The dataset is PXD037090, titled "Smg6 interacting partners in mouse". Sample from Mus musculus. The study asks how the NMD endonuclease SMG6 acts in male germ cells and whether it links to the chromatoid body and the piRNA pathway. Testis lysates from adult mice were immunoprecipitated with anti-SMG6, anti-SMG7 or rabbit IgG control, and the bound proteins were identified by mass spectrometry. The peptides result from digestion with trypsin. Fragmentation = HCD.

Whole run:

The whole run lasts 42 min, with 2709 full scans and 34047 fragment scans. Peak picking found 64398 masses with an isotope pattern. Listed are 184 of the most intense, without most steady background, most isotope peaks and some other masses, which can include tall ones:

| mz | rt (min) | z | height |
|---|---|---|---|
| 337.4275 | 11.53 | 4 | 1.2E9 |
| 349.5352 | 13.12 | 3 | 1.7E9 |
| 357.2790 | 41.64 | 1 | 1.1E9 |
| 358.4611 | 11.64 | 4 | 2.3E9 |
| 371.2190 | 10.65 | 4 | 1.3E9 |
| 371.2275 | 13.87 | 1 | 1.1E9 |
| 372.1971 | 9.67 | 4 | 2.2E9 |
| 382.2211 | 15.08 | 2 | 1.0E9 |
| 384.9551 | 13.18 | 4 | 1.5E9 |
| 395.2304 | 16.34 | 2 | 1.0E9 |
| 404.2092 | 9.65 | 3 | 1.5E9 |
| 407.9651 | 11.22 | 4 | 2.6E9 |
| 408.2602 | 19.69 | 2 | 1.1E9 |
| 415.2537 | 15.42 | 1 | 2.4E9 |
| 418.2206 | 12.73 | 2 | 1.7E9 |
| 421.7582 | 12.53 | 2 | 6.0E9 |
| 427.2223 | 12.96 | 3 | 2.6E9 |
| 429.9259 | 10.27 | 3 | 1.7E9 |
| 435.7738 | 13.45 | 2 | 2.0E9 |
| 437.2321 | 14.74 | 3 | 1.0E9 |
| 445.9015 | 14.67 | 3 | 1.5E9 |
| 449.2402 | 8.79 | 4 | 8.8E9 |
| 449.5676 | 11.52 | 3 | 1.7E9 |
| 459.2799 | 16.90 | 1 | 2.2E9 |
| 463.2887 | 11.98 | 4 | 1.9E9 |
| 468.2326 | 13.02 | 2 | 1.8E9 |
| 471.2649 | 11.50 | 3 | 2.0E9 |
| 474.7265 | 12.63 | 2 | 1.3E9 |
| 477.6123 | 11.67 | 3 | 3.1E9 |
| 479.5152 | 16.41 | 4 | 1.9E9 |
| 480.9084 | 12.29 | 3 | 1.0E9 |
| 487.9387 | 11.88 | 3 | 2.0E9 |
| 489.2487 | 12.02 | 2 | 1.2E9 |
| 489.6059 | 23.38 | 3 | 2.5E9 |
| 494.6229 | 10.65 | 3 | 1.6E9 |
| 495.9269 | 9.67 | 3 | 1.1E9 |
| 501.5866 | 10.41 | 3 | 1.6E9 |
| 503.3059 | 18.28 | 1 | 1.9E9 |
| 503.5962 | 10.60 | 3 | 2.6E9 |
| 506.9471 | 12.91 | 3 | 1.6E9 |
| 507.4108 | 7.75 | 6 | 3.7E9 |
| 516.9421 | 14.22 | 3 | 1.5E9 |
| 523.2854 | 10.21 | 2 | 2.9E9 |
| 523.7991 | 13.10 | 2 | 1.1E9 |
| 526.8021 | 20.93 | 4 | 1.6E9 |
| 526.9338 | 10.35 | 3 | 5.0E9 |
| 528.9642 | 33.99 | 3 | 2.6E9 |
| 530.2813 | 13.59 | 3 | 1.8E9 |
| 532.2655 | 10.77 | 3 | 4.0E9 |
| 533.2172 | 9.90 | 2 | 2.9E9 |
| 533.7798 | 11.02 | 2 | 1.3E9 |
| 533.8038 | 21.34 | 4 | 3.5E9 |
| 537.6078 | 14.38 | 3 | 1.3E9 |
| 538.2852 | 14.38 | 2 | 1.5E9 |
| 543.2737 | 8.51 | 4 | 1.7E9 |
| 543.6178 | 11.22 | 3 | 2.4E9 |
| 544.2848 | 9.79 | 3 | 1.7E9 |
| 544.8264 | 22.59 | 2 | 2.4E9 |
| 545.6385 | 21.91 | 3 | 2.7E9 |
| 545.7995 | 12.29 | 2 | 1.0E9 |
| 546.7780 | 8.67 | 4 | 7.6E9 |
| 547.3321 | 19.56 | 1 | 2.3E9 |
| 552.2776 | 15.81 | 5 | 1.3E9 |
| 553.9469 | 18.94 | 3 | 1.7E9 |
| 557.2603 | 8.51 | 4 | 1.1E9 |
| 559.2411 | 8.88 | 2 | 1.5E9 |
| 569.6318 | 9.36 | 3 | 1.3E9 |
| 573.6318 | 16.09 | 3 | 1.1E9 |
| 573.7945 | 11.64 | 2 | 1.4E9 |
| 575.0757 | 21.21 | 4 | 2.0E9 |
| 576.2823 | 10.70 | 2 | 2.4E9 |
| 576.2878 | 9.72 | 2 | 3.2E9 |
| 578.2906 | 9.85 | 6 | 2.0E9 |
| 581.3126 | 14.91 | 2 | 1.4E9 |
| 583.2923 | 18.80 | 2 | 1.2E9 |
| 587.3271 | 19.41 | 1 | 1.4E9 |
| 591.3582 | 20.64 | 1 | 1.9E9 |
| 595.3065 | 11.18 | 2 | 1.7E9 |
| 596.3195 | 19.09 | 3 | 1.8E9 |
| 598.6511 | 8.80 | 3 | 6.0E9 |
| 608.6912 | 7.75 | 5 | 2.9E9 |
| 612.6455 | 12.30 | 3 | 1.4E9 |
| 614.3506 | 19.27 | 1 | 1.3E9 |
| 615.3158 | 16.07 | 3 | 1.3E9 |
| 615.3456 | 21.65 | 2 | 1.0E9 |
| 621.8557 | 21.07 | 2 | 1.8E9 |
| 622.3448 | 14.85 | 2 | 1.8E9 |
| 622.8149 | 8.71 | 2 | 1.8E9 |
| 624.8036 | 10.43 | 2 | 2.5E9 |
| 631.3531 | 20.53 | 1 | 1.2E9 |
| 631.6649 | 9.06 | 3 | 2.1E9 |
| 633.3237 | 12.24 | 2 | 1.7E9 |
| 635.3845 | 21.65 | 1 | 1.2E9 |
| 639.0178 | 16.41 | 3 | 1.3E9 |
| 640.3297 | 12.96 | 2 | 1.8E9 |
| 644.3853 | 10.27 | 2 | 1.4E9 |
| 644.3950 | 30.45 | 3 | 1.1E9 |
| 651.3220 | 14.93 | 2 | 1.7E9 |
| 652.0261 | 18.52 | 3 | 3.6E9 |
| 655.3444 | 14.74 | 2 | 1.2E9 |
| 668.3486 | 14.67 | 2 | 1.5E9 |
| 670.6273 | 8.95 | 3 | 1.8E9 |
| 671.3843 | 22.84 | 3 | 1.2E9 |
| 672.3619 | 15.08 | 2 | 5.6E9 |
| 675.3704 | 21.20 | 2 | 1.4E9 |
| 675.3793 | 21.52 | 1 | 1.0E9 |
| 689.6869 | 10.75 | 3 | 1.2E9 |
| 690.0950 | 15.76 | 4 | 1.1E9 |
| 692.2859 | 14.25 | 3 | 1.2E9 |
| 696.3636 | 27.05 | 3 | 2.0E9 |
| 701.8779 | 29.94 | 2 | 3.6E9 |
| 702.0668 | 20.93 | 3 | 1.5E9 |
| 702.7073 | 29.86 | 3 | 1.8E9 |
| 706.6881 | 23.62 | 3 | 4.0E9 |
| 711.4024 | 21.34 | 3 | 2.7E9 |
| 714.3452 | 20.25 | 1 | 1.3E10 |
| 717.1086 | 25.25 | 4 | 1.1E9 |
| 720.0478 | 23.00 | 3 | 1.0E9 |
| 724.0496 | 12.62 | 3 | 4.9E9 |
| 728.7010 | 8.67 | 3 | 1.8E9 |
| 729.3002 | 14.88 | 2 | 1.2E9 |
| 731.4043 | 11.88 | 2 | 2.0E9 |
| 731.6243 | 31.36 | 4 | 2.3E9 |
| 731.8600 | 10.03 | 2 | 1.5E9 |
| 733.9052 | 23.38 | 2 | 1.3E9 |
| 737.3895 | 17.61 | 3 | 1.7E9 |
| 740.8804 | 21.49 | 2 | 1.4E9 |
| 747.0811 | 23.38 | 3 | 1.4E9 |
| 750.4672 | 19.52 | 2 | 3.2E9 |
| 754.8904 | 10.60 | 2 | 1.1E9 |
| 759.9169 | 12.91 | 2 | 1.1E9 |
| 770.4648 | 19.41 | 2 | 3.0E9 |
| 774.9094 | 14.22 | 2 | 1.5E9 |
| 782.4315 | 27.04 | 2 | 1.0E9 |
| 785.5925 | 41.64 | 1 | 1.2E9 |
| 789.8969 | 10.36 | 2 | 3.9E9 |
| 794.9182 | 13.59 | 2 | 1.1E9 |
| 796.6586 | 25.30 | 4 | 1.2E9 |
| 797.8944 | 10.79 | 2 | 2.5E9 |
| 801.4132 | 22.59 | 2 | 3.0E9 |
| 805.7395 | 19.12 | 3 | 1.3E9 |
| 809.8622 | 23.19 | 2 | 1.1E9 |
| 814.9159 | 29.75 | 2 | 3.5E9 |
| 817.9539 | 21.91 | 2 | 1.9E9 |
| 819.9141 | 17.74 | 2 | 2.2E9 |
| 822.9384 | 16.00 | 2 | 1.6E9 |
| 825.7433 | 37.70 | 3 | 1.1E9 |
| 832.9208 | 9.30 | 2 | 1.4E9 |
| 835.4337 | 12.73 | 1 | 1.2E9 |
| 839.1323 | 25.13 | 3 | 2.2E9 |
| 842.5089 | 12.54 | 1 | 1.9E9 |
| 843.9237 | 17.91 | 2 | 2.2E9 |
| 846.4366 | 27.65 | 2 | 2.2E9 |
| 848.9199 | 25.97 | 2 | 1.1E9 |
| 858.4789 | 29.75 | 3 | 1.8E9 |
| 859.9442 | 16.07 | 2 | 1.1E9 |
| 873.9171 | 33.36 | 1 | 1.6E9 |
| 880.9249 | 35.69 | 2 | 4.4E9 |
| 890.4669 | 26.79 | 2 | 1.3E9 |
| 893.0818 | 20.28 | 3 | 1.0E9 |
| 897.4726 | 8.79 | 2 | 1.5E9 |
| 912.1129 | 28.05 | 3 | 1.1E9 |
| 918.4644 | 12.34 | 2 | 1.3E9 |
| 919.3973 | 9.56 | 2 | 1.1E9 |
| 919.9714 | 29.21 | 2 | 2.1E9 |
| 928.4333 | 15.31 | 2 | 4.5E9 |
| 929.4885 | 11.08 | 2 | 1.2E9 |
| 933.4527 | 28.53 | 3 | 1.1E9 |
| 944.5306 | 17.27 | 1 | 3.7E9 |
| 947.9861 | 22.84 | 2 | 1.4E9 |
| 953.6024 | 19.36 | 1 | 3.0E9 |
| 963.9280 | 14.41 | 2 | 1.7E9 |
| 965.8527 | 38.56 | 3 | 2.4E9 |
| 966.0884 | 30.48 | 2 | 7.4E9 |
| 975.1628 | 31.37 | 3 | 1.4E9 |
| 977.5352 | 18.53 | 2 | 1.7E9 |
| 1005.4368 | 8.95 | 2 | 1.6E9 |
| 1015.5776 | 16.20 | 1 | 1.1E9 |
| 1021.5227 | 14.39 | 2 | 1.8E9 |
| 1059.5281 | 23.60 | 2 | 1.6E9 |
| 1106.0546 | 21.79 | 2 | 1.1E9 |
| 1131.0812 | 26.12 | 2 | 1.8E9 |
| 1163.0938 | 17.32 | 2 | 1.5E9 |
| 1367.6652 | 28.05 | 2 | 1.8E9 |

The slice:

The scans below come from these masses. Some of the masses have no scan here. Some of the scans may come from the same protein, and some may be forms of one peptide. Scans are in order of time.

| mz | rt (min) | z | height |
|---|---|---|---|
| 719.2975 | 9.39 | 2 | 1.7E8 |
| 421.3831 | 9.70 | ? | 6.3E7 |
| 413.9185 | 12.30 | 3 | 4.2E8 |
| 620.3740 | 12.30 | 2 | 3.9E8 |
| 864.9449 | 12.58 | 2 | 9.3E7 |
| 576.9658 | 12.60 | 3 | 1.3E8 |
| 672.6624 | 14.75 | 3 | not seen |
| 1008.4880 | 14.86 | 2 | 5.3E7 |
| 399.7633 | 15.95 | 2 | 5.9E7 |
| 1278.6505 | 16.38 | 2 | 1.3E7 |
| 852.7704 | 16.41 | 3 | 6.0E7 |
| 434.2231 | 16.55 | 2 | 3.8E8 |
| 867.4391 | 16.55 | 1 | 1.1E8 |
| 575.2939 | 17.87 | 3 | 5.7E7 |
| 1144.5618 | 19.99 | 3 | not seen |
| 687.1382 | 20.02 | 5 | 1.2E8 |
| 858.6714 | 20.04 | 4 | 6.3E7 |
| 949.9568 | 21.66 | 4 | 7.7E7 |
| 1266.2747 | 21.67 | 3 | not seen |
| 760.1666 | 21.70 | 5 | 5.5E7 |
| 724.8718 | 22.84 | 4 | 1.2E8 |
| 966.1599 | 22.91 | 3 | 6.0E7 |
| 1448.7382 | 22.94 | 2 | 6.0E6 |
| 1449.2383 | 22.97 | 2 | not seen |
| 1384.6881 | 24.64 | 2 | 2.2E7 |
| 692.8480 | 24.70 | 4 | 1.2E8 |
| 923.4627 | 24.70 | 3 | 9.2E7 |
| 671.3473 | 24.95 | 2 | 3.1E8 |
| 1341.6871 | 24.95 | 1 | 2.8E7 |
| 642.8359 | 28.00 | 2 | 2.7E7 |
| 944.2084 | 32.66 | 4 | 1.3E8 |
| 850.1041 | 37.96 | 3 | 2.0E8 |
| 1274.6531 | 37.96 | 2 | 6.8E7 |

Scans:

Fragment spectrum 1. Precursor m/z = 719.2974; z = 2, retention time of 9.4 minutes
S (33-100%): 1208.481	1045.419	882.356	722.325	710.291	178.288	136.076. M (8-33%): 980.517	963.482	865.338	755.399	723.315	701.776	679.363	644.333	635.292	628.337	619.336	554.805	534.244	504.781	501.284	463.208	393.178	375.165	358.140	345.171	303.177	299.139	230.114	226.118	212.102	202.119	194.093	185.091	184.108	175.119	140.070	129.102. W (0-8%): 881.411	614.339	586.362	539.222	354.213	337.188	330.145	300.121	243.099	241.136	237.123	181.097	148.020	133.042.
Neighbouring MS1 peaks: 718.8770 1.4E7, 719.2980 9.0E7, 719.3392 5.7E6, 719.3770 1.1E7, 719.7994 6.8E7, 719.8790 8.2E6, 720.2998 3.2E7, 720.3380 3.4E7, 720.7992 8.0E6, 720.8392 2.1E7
Identified fragments: 175.119 [y1], 303.177 [y2], 463.208 [y3], 534.244 [y4], 635.292 [y5], 722.325 [y6], 882.356 [y7], 1045.419 [y8], 1208.481 [y9], 230.114 [b2], 393.178 [b3], 212.102 [b2-H2O], 375.165 [b3-H2O], 202.119 [a2], 710.291 [prec-H2O++], 133.042 [immonium C(cam)], 136.076 [immonium Y]
Shortlist:
1. QTYYC(+57.02)STAC(+57.02)QR: 99%
From: Tudor domain-containing protein 1 (Tdrd1, Q99MV1)

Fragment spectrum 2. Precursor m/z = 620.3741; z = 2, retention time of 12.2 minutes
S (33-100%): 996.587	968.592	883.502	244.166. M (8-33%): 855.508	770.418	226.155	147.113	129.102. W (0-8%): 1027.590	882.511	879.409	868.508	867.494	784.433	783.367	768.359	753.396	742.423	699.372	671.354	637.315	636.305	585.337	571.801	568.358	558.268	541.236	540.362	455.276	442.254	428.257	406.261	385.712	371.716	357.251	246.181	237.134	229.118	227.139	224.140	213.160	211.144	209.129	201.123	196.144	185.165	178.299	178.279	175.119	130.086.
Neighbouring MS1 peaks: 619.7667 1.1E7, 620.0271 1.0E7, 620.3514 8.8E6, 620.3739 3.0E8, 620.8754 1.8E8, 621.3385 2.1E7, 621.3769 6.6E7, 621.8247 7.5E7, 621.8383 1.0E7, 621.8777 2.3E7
Identified fragments: 147.113 [y1], 244.166 [y2], 357.251 [y3], 406.261 [y7++], 1027.590 [y9], 213.160 [b2], 585.337 [b5], 770.418 [b7], 385.712 [b7++], 883.502 [b8], 442.254 [b8++], 996.587 [b9], 129.102 [y1-H2O], 130.086 [y1-NH3], 226.155 [y2-H2O], 227.139 [y2-NH3], 753.396 [b7-NH3], 185.165 [a2], 742.423 [a7], 855.508 [a8], 968.592 [a9], 201.123 [internal VT], 211.144 [internal IP], 455.276 [internal RNAL]
Shortlist:
1. IVTDRNALIPK: 99%
From: Tudor domain-containing protein 1 (Tdrd1, Q99MV1)

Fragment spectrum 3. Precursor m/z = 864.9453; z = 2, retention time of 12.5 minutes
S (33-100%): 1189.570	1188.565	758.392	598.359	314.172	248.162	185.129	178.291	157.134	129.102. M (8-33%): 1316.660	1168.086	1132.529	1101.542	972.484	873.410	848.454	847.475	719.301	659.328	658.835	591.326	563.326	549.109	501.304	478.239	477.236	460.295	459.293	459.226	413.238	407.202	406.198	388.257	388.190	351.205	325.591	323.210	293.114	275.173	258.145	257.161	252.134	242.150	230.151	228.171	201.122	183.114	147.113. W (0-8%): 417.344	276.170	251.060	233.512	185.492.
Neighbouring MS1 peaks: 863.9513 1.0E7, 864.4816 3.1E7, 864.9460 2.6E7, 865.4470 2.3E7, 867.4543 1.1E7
Identified fragments: 147.113 [y1], 248.162 [y2], 501.304 [y5], 598.359 [y6], 758.392 [y7], 873.410 [y8], 972.484 [y9], 1101.542 [y10], 1188.565 [y11], 1316.660 [y12], 658.835 [y12++], 185.129 [b2], 314.172 [b3], 413.238 [b4], 129.102 [y1-H2O], 230.151 [y2-H2O], 478.239 [y9-NH3++], 157.134 [a2], 228.171 [internal VK], 252.134 [internal PPG], 258.145 [internal GVT], 351.205 [internal PPGV], 1189.570 [y11 M+1]
Shortlist:
1. AIEVKSEVDC(+57.02)PPGVTK: 99%
From: Tudor domain-containing protein 1 (Tdrd1, Q99MV1)

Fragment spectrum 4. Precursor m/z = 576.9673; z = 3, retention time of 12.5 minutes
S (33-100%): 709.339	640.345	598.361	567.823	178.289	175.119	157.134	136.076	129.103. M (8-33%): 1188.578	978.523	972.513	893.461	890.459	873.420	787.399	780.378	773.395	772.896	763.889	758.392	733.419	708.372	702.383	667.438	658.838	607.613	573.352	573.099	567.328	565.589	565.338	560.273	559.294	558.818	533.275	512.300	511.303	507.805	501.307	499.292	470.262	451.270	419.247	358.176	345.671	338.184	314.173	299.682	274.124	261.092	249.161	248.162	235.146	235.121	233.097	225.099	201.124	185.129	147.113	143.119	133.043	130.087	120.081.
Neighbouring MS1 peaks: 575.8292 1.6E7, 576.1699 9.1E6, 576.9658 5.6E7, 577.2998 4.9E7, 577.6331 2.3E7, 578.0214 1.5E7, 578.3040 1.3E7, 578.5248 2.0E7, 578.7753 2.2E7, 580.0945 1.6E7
The same neutral mass as scan 3, at another charge and at about the same time. The peaks in common include scan 3's y1, y2, y5, y6, y7, y8, y11 and y12++.
Identified fragments: 147.113 [y1], 248.162 [y2], 501.307 [y5], 598.361 [y6], 299.682 [y6++], 758.392 [y7], 873.420 [y8], 1188.578 [y11], 658.838 [y12++], 708.372 [y13++], 772.896 [y14++], 185.129 [b2], 314.173 [b3], 129.103 [y1-H2O], 130.087 [y1-NH3], 763.889 [y14-H2O++], 157.134 [a2], 133.043 [immonium C(cam)], 773.395 [y14++ M+1]
Shortlist:
1. AIEVKSEVDC(+57.02)PPGVTK: 99%
From: Tudor domain-containing protein 1 (Tdrd1, Q99MV1)

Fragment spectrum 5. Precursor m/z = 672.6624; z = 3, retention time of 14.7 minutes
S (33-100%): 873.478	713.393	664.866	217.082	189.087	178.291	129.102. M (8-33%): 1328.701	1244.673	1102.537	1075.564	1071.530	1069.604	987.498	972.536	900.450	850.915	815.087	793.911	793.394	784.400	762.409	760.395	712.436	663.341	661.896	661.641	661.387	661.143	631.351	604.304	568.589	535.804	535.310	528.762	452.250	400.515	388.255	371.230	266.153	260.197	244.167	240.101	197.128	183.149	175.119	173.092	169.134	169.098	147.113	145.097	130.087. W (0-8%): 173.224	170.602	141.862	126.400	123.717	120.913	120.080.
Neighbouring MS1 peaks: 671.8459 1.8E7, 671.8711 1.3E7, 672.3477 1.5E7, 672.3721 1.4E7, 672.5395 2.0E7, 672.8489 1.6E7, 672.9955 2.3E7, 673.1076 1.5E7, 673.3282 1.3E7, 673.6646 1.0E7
Identified fragments: 175.119 [y1], 604.304 [y6], 1075.564 [y10], 1328.701 [y13], 664.866 [y13++], 713.393 [y14++], 793.394 [y15++], 850.915 [y16++], 900.450 [y17++], 217.082 [b2], 784.400 [y15-H2O++], 189.087 [a2], 371.230 [internal KEI], 452.250 [internal PPGVT]
Shortlist:
1. SEVDC(+57.02)PPGVTKEITAGAER: 90%
From: Tudor domain-containing protein 1 (Tdrd1, Q99MV1)

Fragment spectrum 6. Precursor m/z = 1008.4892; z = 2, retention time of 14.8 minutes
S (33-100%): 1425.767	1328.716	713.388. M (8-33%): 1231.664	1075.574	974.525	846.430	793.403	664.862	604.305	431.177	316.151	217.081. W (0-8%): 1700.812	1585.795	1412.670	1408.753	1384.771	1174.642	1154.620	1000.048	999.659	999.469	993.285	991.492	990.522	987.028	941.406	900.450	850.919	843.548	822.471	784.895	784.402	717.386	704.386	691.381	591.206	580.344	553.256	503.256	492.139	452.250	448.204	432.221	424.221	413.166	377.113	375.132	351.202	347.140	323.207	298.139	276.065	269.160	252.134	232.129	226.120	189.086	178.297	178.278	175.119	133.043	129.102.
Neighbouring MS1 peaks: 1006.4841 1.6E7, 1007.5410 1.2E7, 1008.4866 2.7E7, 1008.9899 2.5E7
Same neutral mass as scan 5, in a different charge state and at about the same time. Shared peaks include that scan's y6, y10, y13, y13++, y14++, y15++, y16++ and y17++.
Identified fragments: 175.119 [y1], 432.221 [y4], 503.256 [y5], 604.305 [y6], 717.386 [y7], 846.430 [y8], 974.525 [y9], 1075.574 [y10], 1174.642 [y11], 1231.664 [y12], 1328.716 [y13], 664.862 [y13++], 1425.767 [y14], 713.388 [y14++], 1585.795 [y15], 793.403 [y15++], 1700.812 [y16], 850.919 [y16++], 900.450 [y17++], 217.081 [b2], 316.151 [b3], 431.177 [b4], 591.206 [b5], 941.406 [b9], 1412.670 [b13], 1408.753 [y14-NH3], 704.386 [y14-H2O++], 784.402 [y15-H2O++], 784.895 [y15-NH3++], 298.139 [b3-H2O], 413.166 [b4-H2O], 189.086 [a2], 252.134 [internal PPG], 276.065 [internal DC(+57.02)], 351.202 [internal PPGV], 375.132 [internal VDC(+57.02)], 452.250 [internal PPGVT], 580.344 [internal PPGVTK], 133.043 [immonium C(cam)]
Shortlist:
1. SEVDC(+57.02)PPGVTKEITAGAER: 99%
From: Tudor domain-containing protein 1 (Tdrd1, Q99MV1)

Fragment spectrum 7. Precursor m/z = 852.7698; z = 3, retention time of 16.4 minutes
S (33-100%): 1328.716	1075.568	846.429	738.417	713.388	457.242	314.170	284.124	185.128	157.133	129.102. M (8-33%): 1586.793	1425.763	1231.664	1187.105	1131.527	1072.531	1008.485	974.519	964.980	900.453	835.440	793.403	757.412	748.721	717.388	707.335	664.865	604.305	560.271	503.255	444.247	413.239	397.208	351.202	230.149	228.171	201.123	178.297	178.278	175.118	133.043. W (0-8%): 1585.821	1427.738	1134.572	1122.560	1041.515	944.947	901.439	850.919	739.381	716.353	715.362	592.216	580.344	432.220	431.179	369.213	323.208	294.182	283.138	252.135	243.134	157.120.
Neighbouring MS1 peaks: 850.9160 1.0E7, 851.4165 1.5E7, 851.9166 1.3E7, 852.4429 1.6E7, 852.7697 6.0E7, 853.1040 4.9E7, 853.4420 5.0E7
Compared with scan 5, the neutral mass is about 540.32 Da heavier. Shared peaks include scan 5's y6, y10, y13, y13++, y14++, y15++, y16++ and y17++. Shifted by that mass: scan 5's b2 to 757.412 (b7 here).
Identified fragments: 175.118 [y1], 432.220 [y4], 503.255 [y5], 252.135 [y5++], 604.305 [y6], 717.388 [y7], 846.429 [y8], 974.519 [y9], 1075.568 [y10], 1231.664 [y12], 1328.716 [y13], 664.865 [y13++], 1425.763 [y14], 713.388 [y14++], 1585.821 [y15], 793.403 [y15++], 850.919 [y16++], 900.453 [y17++], 964.980 [y18++], 1008.485 [y19++], 1072.531 [y20++], 185.128 [b2], 314.170 [b3], 413.239 [b4], 757.412 [b7], 1131.527 [b10], 157.133 [a2], 201.123 [internal VT], 228.171 [internal VK], 230.149 [internal TK], 243.134 [internal IE], 351.202 [internal PPGV], 431.179 [internal SEVD], 444.247 [internal EVKS], 580.344 [internal PPGVTK], 133.043 [immonium C(cam)]
Shortlist:
1. AIEVKSEVDC(+57.02)PPGVTKEITAGAER: 99%
From: Tudor domain-containing protein 1 (Tdrd1, Q99MV1)

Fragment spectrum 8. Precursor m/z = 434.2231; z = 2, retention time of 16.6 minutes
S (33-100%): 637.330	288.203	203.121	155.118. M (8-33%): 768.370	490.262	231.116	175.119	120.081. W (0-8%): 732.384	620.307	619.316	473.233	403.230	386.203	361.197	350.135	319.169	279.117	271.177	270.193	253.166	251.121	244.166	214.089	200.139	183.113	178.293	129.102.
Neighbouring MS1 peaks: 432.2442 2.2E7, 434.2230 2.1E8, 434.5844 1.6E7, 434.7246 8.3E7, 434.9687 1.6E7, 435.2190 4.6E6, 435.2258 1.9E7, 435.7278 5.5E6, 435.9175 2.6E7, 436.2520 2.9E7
Identified fragments: 175.119 [y1], 288.203 [y2], 403.230 [y3], 490.262 [y4], 637.330 [y5], 319.169 [y5++], 768.370 [y6], 231.116 [b2], 270.193 [y2-H2O], 271.177 [y2-NH3], 386.203 [y3-NH3], 473.233 [y4-NH3], 619.316 [y5-H2O], 620.307 [y5-NH3], 203.121 [a2], 251.121 [internal MF-CO], 279.117 [internal MF], 350.135 [internal FSD], 120.081 [immonium F]
Shortlist:
1. VMFSDLR: 99%
From: Tudor domain-containing protein 1 (Tdrd1, Q99MV1)

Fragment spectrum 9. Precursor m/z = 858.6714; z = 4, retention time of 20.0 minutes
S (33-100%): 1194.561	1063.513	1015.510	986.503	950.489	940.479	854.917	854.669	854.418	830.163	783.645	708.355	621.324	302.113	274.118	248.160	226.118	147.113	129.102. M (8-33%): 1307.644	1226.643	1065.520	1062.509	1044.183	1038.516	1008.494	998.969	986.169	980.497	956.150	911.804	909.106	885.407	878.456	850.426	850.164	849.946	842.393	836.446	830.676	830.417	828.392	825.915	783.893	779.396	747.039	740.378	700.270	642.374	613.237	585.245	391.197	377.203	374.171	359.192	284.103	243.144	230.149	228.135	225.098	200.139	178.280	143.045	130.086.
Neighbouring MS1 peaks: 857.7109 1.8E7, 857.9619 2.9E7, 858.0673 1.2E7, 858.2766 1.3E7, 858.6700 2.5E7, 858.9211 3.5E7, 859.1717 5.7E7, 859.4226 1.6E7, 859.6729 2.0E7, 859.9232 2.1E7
Identified fragments: 147.113 [y1], 248.160 [y2], 377.203 [y3], 621.324 [y5], 708.355 [y6], 836.446 [y7], 950.489 [y8], 1065.520 [y9], 1194.561 [y10], 1307.644 [y11], 940.479 [y24+++], 986.169 [y25+++], 1044.183 [y27+++], 302.113 [b2], 613.237 [b5], 700.270 [b6], 885.407 [b15++], 998.969 [b17++], 129.102 [y1-H2O], 130.086 [y1-NH3], 230.149 [y2-H2O], 359.192 [y3-H2O], 284.103 [b2-H2O], 274.118 [a2], 585.245 [a5], 854.418 [prec-NH3++++], 200.139 [internal VQ-CO], 225.098 [internal SH], 228.135 [internal VQ], 243.144 [internal NK], 374.171 [internal PFE], 854.669 [prec-NH3++++ M+1], 854.917 [prec-NH3++++ M+2], 986.503 [y25+++ M+1]
Shortlist:
1. DWSSHSTIC(+57.02)RPVQQSLNKLEDNKSPFETK: 99%
From: Tudor domain-containing protein 1 (Tdrd1, Q99MV1)

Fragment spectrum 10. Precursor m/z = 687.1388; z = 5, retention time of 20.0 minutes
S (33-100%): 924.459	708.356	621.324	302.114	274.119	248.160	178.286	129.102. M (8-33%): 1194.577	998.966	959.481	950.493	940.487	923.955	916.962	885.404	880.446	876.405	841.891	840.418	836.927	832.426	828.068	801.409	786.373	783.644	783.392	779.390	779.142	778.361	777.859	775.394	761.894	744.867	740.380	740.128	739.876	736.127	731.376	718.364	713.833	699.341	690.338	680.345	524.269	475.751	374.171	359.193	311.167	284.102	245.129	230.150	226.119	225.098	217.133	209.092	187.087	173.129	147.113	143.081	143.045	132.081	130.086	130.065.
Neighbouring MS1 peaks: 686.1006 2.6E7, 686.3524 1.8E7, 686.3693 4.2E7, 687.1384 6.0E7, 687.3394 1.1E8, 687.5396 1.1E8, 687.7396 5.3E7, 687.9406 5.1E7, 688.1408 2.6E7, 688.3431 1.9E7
Same neutral mass as scan 9, in a different charge state and at about the same time. Shared peaks include scan 9's b17++, y1, y2, y5, y6, y8, y10 and y24+++.
Identified fragments: 147.113 [y1], 248.160 [y2], 524.269 [y4], 621.324 [y5], 311.167 [y5++], 708.356 [y6], 950.493 [y8], 475.751 [y8++], 1194.577 [y10], 775.394 [y13++], 940.487 [y24+++], 302.114 [b2], 713.833 [b12++], 777.859 [b13++], 841.891 [b14++], 885.404 [b15++], 998.966 [b17++], 828.068 [b21+++], 129.102 [y1-H2O], 130.086 [y1-NH3], 230.150 [y2-H2O], 359.193 [y3-H2O], 690.338 [y6-H2O], 284.102 [b2-H2O], 876.405 [b15-H2O++], 274.119 [a2], 217.133 [internal PF-CO], 225.098 [internal SH], 245.129 [internal PF], 374.171 [internal PFE], 778.361 [b13++ M+1]
Shortlist:
1. DWSSHSTIC(+57.02)RPVQQSLNKLEDNKSPFETK: 99%
From: Tudor domain-containing protein 1 (Tdrd1, Q99MV1)

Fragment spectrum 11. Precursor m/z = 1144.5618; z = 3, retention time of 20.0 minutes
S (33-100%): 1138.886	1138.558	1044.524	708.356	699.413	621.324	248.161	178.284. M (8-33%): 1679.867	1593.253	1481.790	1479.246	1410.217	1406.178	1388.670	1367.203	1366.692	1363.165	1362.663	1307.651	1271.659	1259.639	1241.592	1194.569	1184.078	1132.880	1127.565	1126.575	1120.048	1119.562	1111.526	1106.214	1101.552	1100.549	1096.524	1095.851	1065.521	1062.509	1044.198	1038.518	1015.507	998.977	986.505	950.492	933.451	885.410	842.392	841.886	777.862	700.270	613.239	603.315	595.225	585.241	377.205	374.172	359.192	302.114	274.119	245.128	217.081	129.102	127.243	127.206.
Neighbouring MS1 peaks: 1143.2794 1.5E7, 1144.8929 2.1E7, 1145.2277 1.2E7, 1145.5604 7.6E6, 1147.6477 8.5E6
Same neutral mass as scan 10, at another charge and at about the same time. Recurring here: that scan's b14++, b15++, b17++, y2, y5, y6, y8 and y10.
Identified fragments: 248.161 [y2], 377.205 [y3], 621.324 [y5], 708.356 [y6], 950.492 [y8], 1065.521 [y9], 1194.569 [y10], 1307.651 [y11], 1259.639 [y21++], 1366.692 [y23++], 1410.217 [y24++], 1044.198 [y27+++], 1106.214 [y28+++], 302.114 [b2], 613.239 [b5], 700.270 [b6], 777.862 [b13++], 841.886 [b14++], 885.410 [b15++], 998.977 [b17++], 1119.562 [b19++], 1184.078 [b20++], 1241.592 [b21++], 1362.663 [b23++], 1406.178 [b24++], 129.102 [y1-H2O], 359.192 [y3-H2O], 603.315 [y5-H2O], 1044.524 [y18-NH3++], 595.225 [b5-H2O], 274.119 [a2], 585.241 [a5], 1138.558 [prec-H2O+++], 1138.886 [prec-NH3+++], 245.128 [internal PF], 374.172 [internal PFE], 842.392 [b14++ M+1], 1363.165 [b23++ M+1], 1367.203 [y23++ M+1]
Shortlist:
1. DWSSHSTIC(+57.02)RPVQQSLNKLEDNKSPFETK: 99%
From: Tudor domain-containing protein 1 (Tdrd1, Q99MV1)

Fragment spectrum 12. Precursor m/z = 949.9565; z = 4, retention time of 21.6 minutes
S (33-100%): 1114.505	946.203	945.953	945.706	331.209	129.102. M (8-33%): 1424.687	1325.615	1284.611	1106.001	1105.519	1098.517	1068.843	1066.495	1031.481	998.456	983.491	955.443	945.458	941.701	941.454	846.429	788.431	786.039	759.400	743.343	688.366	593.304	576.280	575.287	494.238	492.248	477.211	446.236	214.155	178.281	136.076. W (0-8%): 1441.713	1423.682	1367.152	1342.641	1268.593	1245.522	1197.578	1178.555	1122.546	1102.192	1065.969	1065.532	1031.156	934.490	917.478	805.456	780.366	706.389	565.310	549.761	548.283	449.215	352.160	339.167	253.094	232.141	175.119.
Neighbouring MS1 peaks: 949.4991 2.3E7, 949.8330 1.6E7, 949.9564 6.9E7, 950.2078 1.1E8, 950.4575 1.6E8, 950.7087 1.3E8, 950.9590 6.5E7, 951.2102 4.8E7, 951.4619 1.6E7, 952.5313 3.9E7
Identified fragments: 175.119 [y1], 232.141 [y2], 331.209 [y3], 446.236 [y4], 688.366 [y6], 759.400 [y7], 846.429 [y8], 983.491 [y9], 492.248 [y9++], 1098.517 [y10], 549.761 [y10++], 1197.578 [y11], 1284.611 [y12], 1065.969 [y20++], 1114.505 [y21++], 743.343 [y21+++], 1178.555 [y22++], 786.039 [y22+++], 1031.156 [y29+++], 1068.843 [y30+++], 494.238 [b4], 593.304 [b5], 706.389 [b6], 805.456 [b7], 934.490 [b8], 1065.532 [b9], 1342.641 [b12], 1441.713 [b13], 1106.001 [y21-NH3++], 339.167 [b3-H2O], 477.211 [b4-NH3], 576.280 [b5-NH3], 788.431 [b7-NH3], 917.478 [b8-NH3], 1268.593 [b11-NH3], 1325.615 [b12-NH3], 1424.687 [b13-NH3], 214.155 [a2], 565.310 [a5], 945.458 [prec-H2O++++], 945.706 [prec-NH3++++], 253.094 [internal DH], 352.160 [internal DHV], 136.076 [immonium Y], 945.953 [prec-NH3++++ M+1], 946.203 [prec-NH3++++ M+2], 1031.481 [y29+++ M+1]
Shortlist:
1. QLDHVLVEMGYGVKPGEQSSTEQSVDHSALEDVGR: 99%
From: Tudor domain-containing protein 1 (Tdrd1, Q99MV1)

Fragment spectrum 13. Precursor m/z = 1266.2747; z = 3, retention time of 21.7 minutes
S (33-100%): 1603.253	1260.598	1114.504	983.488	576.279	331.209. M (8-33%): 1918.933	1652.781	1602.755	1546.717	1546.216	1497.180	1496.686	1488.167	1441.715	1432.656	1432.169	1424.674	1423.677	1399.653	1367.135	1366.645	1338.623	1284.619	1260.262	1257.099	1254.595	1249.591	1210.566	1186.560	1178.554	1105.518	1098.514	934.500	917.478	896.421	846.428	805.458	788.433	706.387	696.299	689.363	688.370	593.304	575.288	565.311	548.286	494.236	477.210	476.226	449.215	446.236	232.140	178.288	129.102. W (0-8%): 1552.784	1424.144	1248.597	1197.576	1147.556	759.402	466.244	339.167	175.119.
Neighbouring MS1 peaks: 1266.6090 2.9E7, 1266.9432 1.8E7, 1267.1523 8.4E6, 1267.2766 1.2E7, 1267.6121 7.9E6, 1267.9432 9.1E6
The same neutral mass as scan 12, at another charge and at about the same time. The peaks in common include scan 12's y7, y8, y9, y10, y11, y12, y21++ and y22++.
Identified fragments: 175.119 [y1], 232.140 [y2], 331.209 [y3], 446.236 [y4], 688.370 [y6], 759.402 [y7], 846.428 [y8], 983.488 [y9], 1098.514 [y10], 1197.576 [y11], 1284.619 [y12], 1114.504 [y21++], 1178.554 [y22++], 1366.645 [y26++], 1432.169 [y27++], 1496.686 [y28++], 1546.216 [y29++], 1602.755 [y30++], 1147.556 [y32+++], 494.236 [b4], 593.304 [b5], 706.387 [b6], 805.458 [b7], 934.500 [b8], 1441.715 [b13], 1257.099 [b23++], 1488.167 [y28-NH3++], 339.167 [b3-H2O], 476.226 [b4-H2O], 477.210 [b4-NH3], 576.279 [b5-NH3], 689.363 [b6-NH3], 788.433 [b7-NH3], 917.478 [b8-NH3], 1424.674 [b13-NH3], 1552.784 [b14-NH3], 1248.597 [b23-NH3++], 1546.717 [b29-NH3++], 1603.253 [b30-NH3++], 466.244 [a4], 565.311 [a5], 1260.262 [prec-H2O+++], 1260.598 [prec-NH3+++], 1367.135 [y26++ M+1], 1497.180 [y28++ M+1]
Shortlist:
1. QLDHVLVEMGYGVKPGEQSSTEQSVDHSALEDVGR: 99%
From: Tudor domain-containing protein 1 (Tdrd1, Q99MV1)

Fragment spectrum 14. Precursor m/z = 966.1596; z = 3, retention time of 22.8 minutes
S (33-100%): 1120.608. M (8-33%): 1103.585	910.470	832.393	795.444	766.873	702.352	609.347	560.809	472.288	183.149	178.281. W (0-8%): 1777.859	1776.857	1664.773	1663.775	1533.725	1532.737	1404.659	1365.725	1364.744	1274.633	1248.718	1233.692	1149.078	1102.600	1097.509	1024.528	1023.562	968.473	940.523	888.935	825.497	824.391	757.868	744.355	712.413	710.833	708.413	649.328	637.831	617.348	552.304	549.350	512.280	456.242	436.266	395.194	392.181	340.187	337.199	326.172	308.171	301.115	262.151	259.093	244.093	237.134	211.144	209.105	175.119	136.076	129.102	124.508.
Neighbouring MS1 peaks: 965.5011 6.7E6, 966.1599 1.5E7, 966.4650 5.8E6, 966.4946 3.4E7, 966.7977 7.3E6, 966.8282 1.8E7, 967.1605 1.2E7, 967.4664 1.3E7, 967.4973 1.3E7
Identified fragments: 175.119 [y1], 262.151 [y2], 472.288 [y4], 609.347 [y5], 708.413 [y6], 795.444 [y7], 910.470 [y8], 1023.562 [y9], 512.280 [y9++], 1120.608 [y10], 560.809 [y10++], 1233.692 [y11], 617.348 [y11++], 1364.744 [y12], 337.199 [b3], 436.266 [b4], 549.350 [b5], 712.413 [b6], 825.497 [b7], 940.523 [b8], 1103.585 [b9], 637.831 [b11++], 702.352 [b12++], 1532.737 [b13], 766.873 [b13++], 1663.775 [b14], 832.393 [b14++], 1776.857 [b15], 888.935 [b15++], 1102.600 [y10-H2O], 757.868 [b13-H2O++], 183.149 [internal IP-CO], 209.105 [internal AH], 211.144 [internal IP], 237.134 [internal HV], 244.093 [internal NE], 259.093 [internal EE], 301.115 [internal GNE], 308.171 [internal AHV], 326.172 [internal PID], 392.181 [internal YID], 649.328 [internal PIDSVH], 136.076 [immonium Y], 1664.773 [b14 M+1], 1777.859 [b15 M+1]
Shortlist:
1. KAHVLYIDYGNEEMIPIDSVHPLSR: 99%
From: Tudor domain-containing protein 1 (Tdrd1, Q99MV1)

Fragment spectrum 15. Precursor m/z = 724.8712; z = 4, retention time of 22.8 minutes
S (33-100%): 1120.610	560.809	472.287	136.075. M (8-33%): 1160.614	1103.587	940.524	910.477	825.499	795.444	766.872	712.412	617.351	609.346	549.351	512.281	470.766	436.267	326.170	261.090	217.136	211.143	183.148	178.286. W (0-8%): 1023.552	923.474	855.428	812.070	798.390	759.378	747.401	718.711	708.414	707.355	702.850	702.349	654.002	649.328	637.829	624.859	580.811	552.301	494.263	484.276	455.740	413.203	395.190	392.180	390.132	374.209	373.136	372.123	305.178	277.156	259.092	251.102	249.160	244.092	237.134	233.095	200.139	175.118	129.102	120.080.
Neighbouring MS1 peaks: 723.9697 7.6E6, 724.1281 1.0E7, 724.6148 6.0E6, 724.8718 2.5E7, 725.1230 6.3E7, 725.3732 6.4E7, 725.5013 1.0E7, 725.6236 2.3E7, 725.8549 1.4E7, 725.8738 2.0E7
The same neutral mass as scan 14, in a different charge state and at about the same time. Recurring here: that scan's y6, y7, y8, y9, y9++, y10, y10++ and y11++.
Identified fragments: 175.118 [y1], 472.287 [y4], 609.346 [y5], 305.178 [y5++], 708.414 [y6], 795.444 [y7], 910.477 [y8], 455.740 [y8++], 1023.552 [y9], 512.281 [y9++], 1120.610 [y10], 560.809 [y10++], 374.209 [y10+++], 617.351 [y11++], 747.401 [y13++], 200.139 [b2], 436.267 [b4], 549.351 [b5], 712.412 [b6], 825.499 [b7], 940.524 [b8], 470.766 [b8++], 1103.587 [b9], 552.301 [b9++], 1160.614 [b10], 580.811 [b10++], 637.829 [b11++], 702.349 [b12++], 766.872 [b13++], 183.148 [internal IP-CO], 211.143 [internal IP], 233.095 [internal EM-CO], 237.134 [internal HV], 244.092 [internal NE], 249.160 [internal LY-CO], 259.092 [internal EE], 261.090 [internal EM], 277.156 [internal LY], 326.170 [internal PID], 372.123 [internal EEM-H2O], 373.136 [internal NEE], 390.132 [internal EEM], 392.180 [internal YID], 413.203 [internal PIDS], 649.328 [internal PIDSVH], 136.075 [immonium Y], 702.850 [b12++ M+1]
Shortlist:
1. KAHVLYIDYGNEEMIPIDSVHPLSR: 99%
From: Tudor domain-containing protein 1 (Tdrd1, Q99MV1)

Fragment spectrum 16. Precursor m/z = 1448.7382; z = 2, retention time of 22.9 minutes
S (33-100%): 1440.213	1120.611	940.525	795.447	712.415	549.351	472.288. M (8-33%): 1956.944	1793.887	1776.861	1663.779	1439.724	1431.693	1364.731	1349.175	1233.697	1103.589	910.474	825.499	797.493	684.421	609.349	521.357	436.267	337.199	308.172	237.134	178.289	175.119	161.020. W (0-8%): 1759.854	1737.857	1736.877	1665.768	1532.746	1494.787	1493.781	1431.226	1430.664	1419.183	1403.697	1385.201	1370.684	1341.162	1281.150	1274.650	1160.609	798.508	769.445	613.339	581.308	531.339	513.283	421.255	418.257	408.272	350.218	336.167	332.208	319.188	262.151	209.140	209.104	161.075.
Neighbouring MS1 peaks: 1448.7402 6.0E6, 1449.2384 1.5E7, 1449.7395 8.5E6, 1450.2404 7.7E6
Same neutral mass as scan 14, at another charge and at about the same time. Shared peaks include scan 14's y2, y4, y5, y7, y8, y10, y11 and y12.
Identified fragments: 175.119 [y1], 262.151 [y2], 472.288 [y4], 609.349 [y5], 795.447 [y7], 910.474 [y8], 1120.611 [y10], 1233.697 [y11], 1364.731 [y12], 1493.781 [y13], 1736.877 [y15], 1793.887 [y16], 1956.944 [y17], 1349.175 [y23++], 337.199 [b3], 436.267 [b4], 549.351 [b5], 712.415 [b6], 825.499 [b7], 940.525 [b8], 1103.589 [b9], 1160.609 [b10], 1274.650 [b11], 1403.697 [b12], 1532.746 [b13], 1663.779 [b14], 1776.861 [b15], 319.188 [b3-H2O], 418.257 [b4-H2O], 531.339 [b5-H2O], 408.272 [a4], 521.357 [a5], 684.421 [a6], 1439.724 [prec-H2O++], 1440.213 [prec-NH3++], 209.104 [internal AH], 209.140 [internal HV-CO], 237.134 [internal HV], 308.172 [internal AHV], 350.218 [internal HVL], 421.255 [internal AHVL], 513.283 [internal HVLY], 1494.787 [y13 M+1]
Shortlist:
1. KAHVLYIDYGNEEMIPIDSVHPLSR: 99%
From: Tudor domain-containing protein 1 (Tdrd1, Q99MV1)

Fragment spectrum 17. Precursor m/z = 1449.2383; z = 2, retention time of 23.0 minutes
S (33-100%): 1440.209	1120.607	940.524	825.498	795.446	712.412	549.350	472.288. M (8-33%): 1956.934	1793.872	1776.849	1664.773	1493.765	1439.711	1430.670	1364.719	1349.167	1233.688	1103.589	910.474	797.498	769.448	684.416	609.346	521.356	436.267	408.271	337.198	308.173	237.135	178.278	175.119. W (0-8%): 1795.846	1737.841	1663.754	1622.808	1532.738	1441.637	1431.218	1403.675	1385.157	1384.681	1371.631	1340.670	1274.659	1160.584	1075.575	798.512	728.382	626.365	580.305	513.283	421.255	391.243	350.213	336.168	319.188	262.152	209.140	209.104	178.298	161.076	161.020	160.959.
Identified fragments: 175.119 [y1], 262.152 [y2], 472.288 [y4], 609.346 [y5], 795.446 [y7], 910.474 [y8], 1120.607 [y10], 1233.688 [y11], 1364.719 [y12], 1493.765 [y13], 1622.808 [y14], 1793.872 [y16], 1956.934 [y17], 1349.167 [y23++], 1384.681 [y24++], 337.198 [b3], 436.267 [b4], 549.350 [b5], 712.412 [b6], 825.498 [b7], 940.524 [b8], 1103.589 [b9], 1274.659 [b11], 1532.738 [b13], 1776.849 [b15], 1340.670 [y23-NH3++], 319.188 [b3-H2O], 408.271 [a4], 521.356 [a5], 684.416 [a6], 797.498 [a7], 1439.711 [prec-H2O++], 1440.209 [prec-NH3++], 209.104 [internal AH], 209.140 [internal HV-CO], 237.135 [internal HV], 308.173 [internal AHV], 421.255 [internal AHVL], 513.283 [internal HVLY]
Shortlist:
1. KAHVLYIDYGNEEMIPIDSVHPLSR selected as M+1: 99%
From: Tudor domain-containing protein 1 (Tdrd1, Q99MV1)

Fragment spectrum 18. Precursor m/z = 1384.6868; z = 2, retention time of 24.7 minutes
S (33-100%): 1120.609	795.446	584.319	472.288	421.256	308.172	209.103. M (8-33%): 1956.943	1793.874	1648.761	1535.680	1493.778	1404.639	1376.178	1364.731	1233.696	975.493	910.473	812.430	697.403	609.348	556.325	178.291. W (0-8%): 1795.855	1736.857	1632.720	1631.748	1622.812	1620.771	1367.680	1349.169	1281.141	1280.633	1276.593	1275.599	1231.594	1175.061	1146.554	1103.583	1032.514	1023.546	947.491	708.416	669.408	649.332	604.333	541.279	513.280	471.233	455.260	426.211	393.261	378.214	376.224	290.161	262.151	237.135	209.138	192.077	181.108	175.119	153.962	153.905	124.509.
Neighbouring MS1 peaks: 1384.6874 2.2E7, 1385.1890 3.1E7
Relative to scan 15, the neutral mass is about 128.10 Da lighter. The peaks in common include that scan's y1, y4, y5, y6, y7, y8 and y10. Shifted by that mass: scan 15's b4 to 308.172 (b3 here), b5 to 421.256 (b4 here), b6 to 584.319 (b5 here), b7 to 697.403 (b6 here), b8 to 812.430 (b7 here).
Identified fragments: 175.119 [y1], 262.151 [y2], 472.288 [y4], 609.348 [y5], 708.416 [y6], 795.446 [y7], 910.473 [y8], 1120.609 [y10], 1233.696 [y11], 1364.731 [y12], 1493.778 [y13], 1622.812 [y14], 1736.857 [y15], 1793.874 [y16], 1956.943 [y17], 1280.633 [y22++], 1349.169 [y23++], 209.103 [b2], 308.172 [b3], 421.256 [b4], 584.319 [b5], 697.403 [b6], 812.430 [b7], 975.493 [b8], 1032.514 [b9], 1146.554 [b10], 1275.599 [b11], 1404.639 [b12], 1535.680 [b13], 1648.761 [b14], 455.260 [y4-NH3], 1103.583 [y10-NH3], 290.161 [b3-H2O], 1631.748 [b14-NH3], 181.108 [a2], 393.261 [a4], 556.325 [a5], 669.408 [a6], 947.491 [a8], 1620.771 [a14], 1376.178 [prec-NH3++], 209.138 [internal HV-CO], 237.135 [internal HV], 376.224 [internal VLY], 513.280 [internal HVLY], 649.332 [internal PIDSVH], 1276.593 [b11 M+1], 1281.141 [y22++ M+1]
Shortlist:
1. AHVLYIDYGNEEMIPIDSVHPLSR: 99%
From: Tudor domain-containing protein 1 (Tdrd1, Q99MV1)

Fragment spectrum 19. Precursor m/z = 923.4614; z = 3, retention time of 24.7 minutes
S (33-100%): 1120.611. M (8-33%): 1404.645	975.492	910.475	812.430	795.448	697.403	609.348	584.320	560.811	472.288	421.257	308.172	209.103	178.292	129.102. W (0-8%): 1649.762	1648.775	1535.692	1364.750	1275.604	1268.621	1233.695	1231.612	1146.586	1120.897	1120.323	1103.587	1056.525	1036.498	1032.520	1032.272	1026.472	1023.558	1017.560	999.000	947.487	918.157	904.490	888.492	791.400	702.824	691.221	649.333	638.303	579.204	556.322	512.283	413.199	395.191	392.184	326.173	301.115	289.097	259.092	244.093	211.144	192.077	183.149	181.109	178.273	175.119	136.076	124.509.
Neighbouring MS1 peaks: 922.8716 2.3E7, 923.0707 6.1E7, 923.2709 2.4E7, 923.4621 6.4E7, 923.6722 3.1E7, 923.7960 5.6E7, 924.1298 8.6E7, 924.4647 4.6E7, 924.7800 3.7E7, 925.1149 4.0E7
Same neutral mass as scan 18, in a different charge state and at about the same time. Shared peaks include that scan's b14, y1, y4, y5, y7, y8, y10 and y11.
Identified fragments: 175.119 [y1], 472.288 [y4], 609.348 [y5], 795.448 [y7], 910.475 [y8], 1023.558 [y9], 512.283 [y9++], 1120.611 [y10], 560.811 [y10++], 1233.695 [y11], 1036.498 [y18++], 209.103 [b2], 308.172 [b3], 421.257 [b4], 584.320 [b5], 697.403 [b6], 812.430 [b7], 975.492 [b8], 1032.520 [b9], 1275.604 [b11], 638.303 [b11++], 1404.645 [b12], 702.824 [b12++], 1535.692 [b13], 1648.775 [b14], 1103.587 [y10-NH3], 181.109 [a2], 556.322 [a5], 183.149 [internal IP-CO], 211.144 [internal IP], 244.093 [internal NE], 259.092 [internal EE], 301.115 [internal GNE], 326.173 [internal PID], 392.184 [internal YID], 649.333 [internal PIDSVH], 136.076 [immonium Y]
Shortlist:
1. AHVLYIDYGNEEMIPIDSVHPLSR: 99%
From: Tudor domain-containing protein 1 (Tdrd1, Q99MV1)

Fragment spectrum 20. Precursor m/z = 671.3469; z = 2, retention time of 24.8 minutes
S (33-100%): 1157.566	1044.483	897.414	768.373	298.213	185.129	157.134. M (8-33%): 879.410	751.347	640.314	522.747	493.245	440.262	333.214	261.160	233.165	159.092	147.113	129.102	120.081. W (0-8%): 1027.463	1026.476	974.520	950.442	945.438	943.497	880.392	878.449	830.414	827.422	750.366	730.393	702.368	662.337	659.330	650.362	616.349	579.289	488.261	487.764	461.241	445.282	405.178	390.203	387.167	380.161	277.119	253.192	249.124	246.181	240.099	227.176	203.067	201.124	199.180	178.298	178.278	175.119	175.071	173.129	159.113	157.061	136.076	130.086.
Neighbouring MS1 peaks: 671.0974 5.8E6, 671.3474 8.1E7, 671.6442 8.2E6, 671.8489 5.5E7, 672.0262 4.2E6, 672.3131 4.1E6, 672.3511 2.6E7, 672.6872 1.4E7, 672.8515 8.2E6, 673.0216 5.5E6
Identified fragments: 147.113 [y1], 246.181 [y2], 333.214 [y3], 493.245 [y4], 640.314 [y5], 768.373 [y6], 897.414 [y7], 1044.483 [y8], 522.747 [y8++], 1157.566 [y9], 579.289 [y9++], 185.129 [b2], 298.213 [b3], 445.282 [b4], 129.102 [y1-H2O], 130.086 [y1-NH3], 750.366 [y6-H2O], 751.347 [y6-NH3], 879.410 [y7-H2O], 880.392 [y7-NH3], 1026.476 [y8-H2O], 1027.463 [y8-NH3], 157.134 [a2], 662.337 [prec-H2O++], 199.180 [internal LL-CO], 227.176 [internal LL], 233.165 [internal LF-CO], 249.124 [internal FE-CO], 261.160 [internal LF], 277.119 [internal FE], 387.167 [internal FEQ-H2O], 390.203 [internal LFE], 405.178 [internal FEQ], 120.081 [immonium F]
Shortlist:
1. ALLFEQFC(+57.02)SVK: 99%
From: Tudor domain-containing protein 1 (Tdrd1, Q99MV1)

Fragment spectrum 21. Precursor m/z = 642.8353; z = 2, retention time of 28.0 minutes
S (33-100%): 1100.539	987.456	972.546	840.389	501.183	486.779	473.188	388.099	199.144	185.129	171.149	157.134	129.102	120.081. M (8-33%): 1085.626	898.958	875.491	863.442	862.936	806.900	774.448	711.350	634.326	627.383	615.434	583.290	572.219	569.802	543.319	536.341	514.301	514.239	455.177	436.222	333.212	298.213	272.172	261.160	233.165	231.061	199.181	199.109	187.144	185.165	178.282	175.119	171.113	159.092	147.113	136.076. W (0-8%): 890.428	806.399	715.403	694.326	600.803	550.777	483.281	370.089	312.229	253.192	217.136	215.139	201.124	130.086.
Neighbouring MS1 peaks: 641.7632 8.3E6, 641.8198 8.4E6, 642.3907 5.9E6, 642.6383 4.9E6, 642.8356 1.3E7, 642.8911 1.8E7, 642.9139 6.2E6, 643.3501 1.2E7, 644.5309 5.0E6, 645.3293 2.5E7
Relative to scan 20, this peptide measures about 57.02 Da lighter. The peaks in common include scan 20's b2, b3, y1 and y3. Shifted by that mass: scan 20's y4 to 436.222, y5 to 583.290, y6 to 711.350, y7 to 840.389, y8 to 987.456.
Identified fragments: 147.113 [y1], 333.212 [y3], 436.222 [y4], 583.290 [y5], 711.350 [y6], 840.389 [y7], 987.456 [y8], 1100.539 [y9], 550.777 [y9++], 185.129 [b2], 298.213 [b3], 129.102 [y1-H2O], 130.086 [y1-NH3], 694.326 [y6-NH3], 157.134 [a2], 634.326 [prec-NH3++], 120.081 [immonium F]
Shortlist:
1. ALLFEQFCSVK: 99%
From: Tudor domain-containing protein 1 (Tdrd1, Q99MV1)

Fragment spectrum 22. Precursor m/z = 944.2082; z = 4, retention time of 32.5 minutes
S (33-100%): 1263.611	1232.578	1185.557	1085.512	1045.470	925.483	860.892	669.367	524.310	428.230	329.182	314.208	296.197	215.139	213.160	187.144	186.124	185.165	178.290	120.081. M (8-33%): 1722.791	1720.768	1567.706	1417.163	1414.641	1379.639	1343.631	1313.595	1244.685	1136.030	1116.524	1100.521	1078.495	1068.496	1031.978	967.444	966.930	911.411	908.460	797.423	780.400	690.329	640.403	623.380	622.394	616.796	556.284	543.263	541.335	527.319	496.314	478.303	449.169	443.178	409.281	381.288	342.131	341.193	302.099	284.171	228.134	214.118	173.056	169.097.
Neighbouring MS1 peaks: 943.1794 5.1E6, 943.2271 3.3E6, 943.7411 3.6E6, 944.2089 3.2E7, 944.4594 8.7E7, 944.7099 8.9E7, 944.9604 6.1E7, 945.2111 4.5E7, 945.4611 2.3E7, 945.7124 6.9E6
Identified fragments: 284.171 [y2], 341.193 [y3], 428.230 [y4], 556.284 [y5], 669.367 [y6], 797.423 [y7], 925.483 [y8], 1085.512 [y9], 543.263 [y9++], 1232.578 [y10], 616.796 [y10++], 1379.639 [y11], 690.329 [y11++], 1720.768 [y14], 860.892 [y14++], 911.411 [y15++], 1031.978 [y17++], 1100.521 [y18++], 1136.030 [y19++], 1185.557 [y20++], 1263.611 [y22++], 1343.631 [y23++], 1417.163 [y24++], 1567.706 [y27++], 1045.470 [y27+++], 1078.495 [y28+++], 1116.524 [y29+++], 213.160 [b2], 314.208 [b3], 541.335 [b5], 640.403 [b6], 780.400 [y7-NH3], 908.460 [y8-NH3], 1068.496 [y9-NH3], 966.930 [y16-NH3++], 296.197 [b3-H2O], 409.281 [b4-H2O], 524.310 [b5-NH3], 622.394 [b6-H2O], 623.380 [b6-NH3], 185.165 [a2], 173.056 [internal GD], 186.124 [internal NV-CO], 187.144 [internal LT-CO], 214.118 [internal NV], 215.139 [internal LT], 228.134 [internal LN], 302.099 [internal GDE], 329.182 [internal TLN], 342.131 [internal PED], 443.178 [internal TPED], 449.169 [internal GDEF], 120.081 [immonium F]
Shortlist:
1. VLTLNVGDEFC(+57.02)GVVAHIQTPEDFFC(+57.02)QQLQSGHK: 99%
From: Tudor domain-containing protein 1 (Tdrd1, Q99MV1)

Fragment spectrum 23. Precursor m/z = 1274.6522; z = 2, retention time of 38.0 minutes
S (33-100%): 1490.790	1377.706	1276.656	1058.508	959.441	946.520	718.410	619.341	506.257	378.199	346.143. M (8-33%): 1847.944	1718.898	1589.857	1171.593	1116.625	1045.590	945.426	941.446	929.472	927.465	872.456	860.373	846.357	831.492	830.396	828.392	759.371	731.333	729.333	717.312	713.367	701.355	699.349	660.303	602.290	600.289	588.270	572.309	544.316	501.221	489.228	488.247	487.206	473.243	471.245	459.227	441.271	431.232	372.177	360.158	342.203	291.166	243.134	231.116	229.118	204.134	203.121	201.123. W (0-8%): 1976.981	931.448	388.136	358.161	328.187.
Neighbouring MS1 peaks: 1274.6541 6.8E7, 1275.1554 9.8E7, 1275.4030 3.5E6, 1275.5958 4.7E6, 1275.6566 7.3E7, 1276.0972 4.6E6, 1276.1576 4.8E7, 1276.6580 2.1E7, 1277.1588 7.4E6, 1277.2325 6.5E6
Identified fragments: 204.134 [y2], 291.166 [y3], 378.199 [y4], 506.257 [y5], 619.341 [y6], 718.410 [y7], 831.492 [y8], 946.520 [y9], 1045.590 [y10], 1116.625 [y11], 1276.656 [y12], 1377.706 [y13], 1490.790 [y14], 1589.857 [y15], 1718.898 [y16], 1847.944 [y17], 1976.981 [y18], 231.116 [b2], 346.143 [b3], 459.227 [b4], 572.309 [b5], 701.355 [b6], 830.396 [b7], 959.441 [b8], 1058.508 [b9], 1171.593 [b10], 488.247 [y5-H2O], 489.228 [y5-NH3], 203.121 [a2], 431.232 [a4], 544.316 [a5], 931.448 [a8], 201.123 [internal DI-CO], 229.118 [internal DI], 243.134 [internal LE], 328.187 [internal VDL], 342.203 [internal DIL], 358.161 [internal EEV], 360.158 [internal MDI], 372.177 [internal LEE], 388.136 [internal EEE], 441.271 [internal DLVL], 471.245 [internal DILE], 473.243 [internal MDIL], 487.206 [internal EEEV], 501.221 [internal LEEE]
Shortlist:
1. VMDILEEEVLTC(+57.02)AVDLVLQSSGK: 99%
From: Tudor domain-containing protein 1 (Tdrd1, Q99MV1)

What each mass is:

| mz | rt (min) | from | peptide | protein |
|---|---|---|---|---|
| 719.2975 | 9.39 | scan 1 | QTYYC(+57.02)STAC(+57.02)QR | Tdrd1 |
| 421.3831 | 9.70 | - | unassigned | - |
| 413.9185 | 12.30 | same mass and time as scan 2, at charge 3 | IVTDRNALIPK | Tdrd1 |
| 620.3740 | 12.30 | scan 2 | IVTDRNALIPK | Tdrd1 |
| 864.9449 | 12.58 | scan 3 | AIEVKSEVDC(+57.02)PPGVTK | Tdrd1 |
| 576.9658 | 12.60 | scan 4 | AIEVKSEVDC(+57.02)PPGVTK | Tdrd1 |
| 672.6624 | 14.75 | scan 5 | SEVDC(+57.02)PPGVTKEITAGAER | Tdrd1 |
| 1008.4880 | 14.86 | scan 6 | SEVDC(+57.02)PPGVTKEITAGAER | Tdrd1 |
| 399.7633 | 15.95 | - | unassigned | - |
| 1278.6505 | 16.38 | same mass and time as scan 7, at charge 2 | AIEVKSEVDC(+57.02)PPGVTKEITAGAER | Tdrd1 |
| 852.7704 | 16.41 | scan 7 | AIEVKSEVDC(+57.02)PPGVTKEITAGAER | Tdrd1 |
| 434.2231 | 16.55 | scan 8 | VMFSDLR | Tdrd1 |
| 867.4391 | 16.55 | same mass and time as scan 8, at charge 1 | VMFSDLR | Tdrd1 |
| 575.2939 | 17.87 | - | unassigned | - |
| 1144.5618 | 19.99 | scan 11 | DWSSHSTIC(+57.02)RPVQQSLNKLEDNKSPFETK | Tdrd1 |
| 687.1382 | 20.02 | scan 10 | DWSSHSTIC(+57.02)RPVQQSLNKLEDNKSPFETK | Tdrd1 |
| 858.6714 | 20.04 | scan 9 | DWSSHSTIC(+57.02)RPVQQSLNKLEDNKSPFETK | Tdrd1 |
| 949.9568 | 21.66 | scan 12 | QLDHVLVEMGYGVKPGEQSSTEQSVDHSALEDVGR | Tdrd1 |
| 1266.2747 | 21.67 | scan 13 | QLDHVLVEMGYGVKPGEQSSTEQSVDHSALEDVGR | Tdrd1 |
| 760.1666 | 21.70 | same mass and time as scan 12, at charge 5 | QLDHVLVEMGYGVKPGEQSSTEQSVDHSALEDVGR | Tdrd1 |
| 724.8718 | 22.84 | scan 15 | KAHVLYIDYGNEEMIPIDSVHPLSR | Tdrd1 |
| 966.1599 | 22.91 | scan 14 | KAHVLYIDYGNEEMIPIDSVHPLSR | Tdrd1 |
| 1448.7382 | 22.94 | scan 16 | KAHVLYIDYGNEEMIPIDSVHPLSR | Tdrd1 |
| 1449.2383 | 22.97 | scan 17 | KAHVLYIDYGNEEMIPIDSVHPLSR selected as M+1 | Tdrd1 |
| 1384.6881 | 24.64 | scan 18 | AHVLYIDYGNEEMIPIDSVHPLSR | Tdrd1 |
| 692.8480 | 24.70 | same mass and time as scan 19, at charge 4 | AHVLYIDYGNEEMIPIDSVHPLSR | Tdrd1 |
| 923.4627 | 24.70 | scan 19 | AHVLYIDYGNEEMIPIDSVHPLSR | Tdrd1 |
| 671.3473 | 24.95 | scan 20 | ALLFEQFC(+57.02)SVK | Tdrd1 |
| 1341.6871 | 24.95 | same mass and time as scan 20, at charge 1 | ALLFEQFC(+57.02)SVK | Tdrd1 |
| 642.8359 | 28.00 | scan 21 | ALLFEQFCSVK | Tdrd1 |
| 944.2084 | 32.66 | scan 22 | VLTLNVGDEFC(+57.02)GVVAHIQTPEDFFC(+57.02)QQLQSGHK | Tdrd1 |
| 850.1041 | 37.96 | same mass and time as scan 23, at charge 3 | VMDILEEEVLTC(+57.02)AVDLVLQSSGK | Tdrd1 |
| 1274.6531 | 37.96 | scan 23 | VMDILEEEVLTC(+57.02)AVDLVLQSSGK | Tdrd1 |

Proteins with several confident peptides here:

- Scans 1, 2, 3, 4, 5, 6, 7, 8, 9, 10, 11, 12, 13, 14, 15, 16, 17, 18, 19, 20, 21, 22 and 23: 13 peptides of Tudor domain-containing protein 1 (Tdrd1, Q99MV1). These scans cover residues 179-189, 191-250, 338-362, 396-464 and 471-514 of its 1172 residues.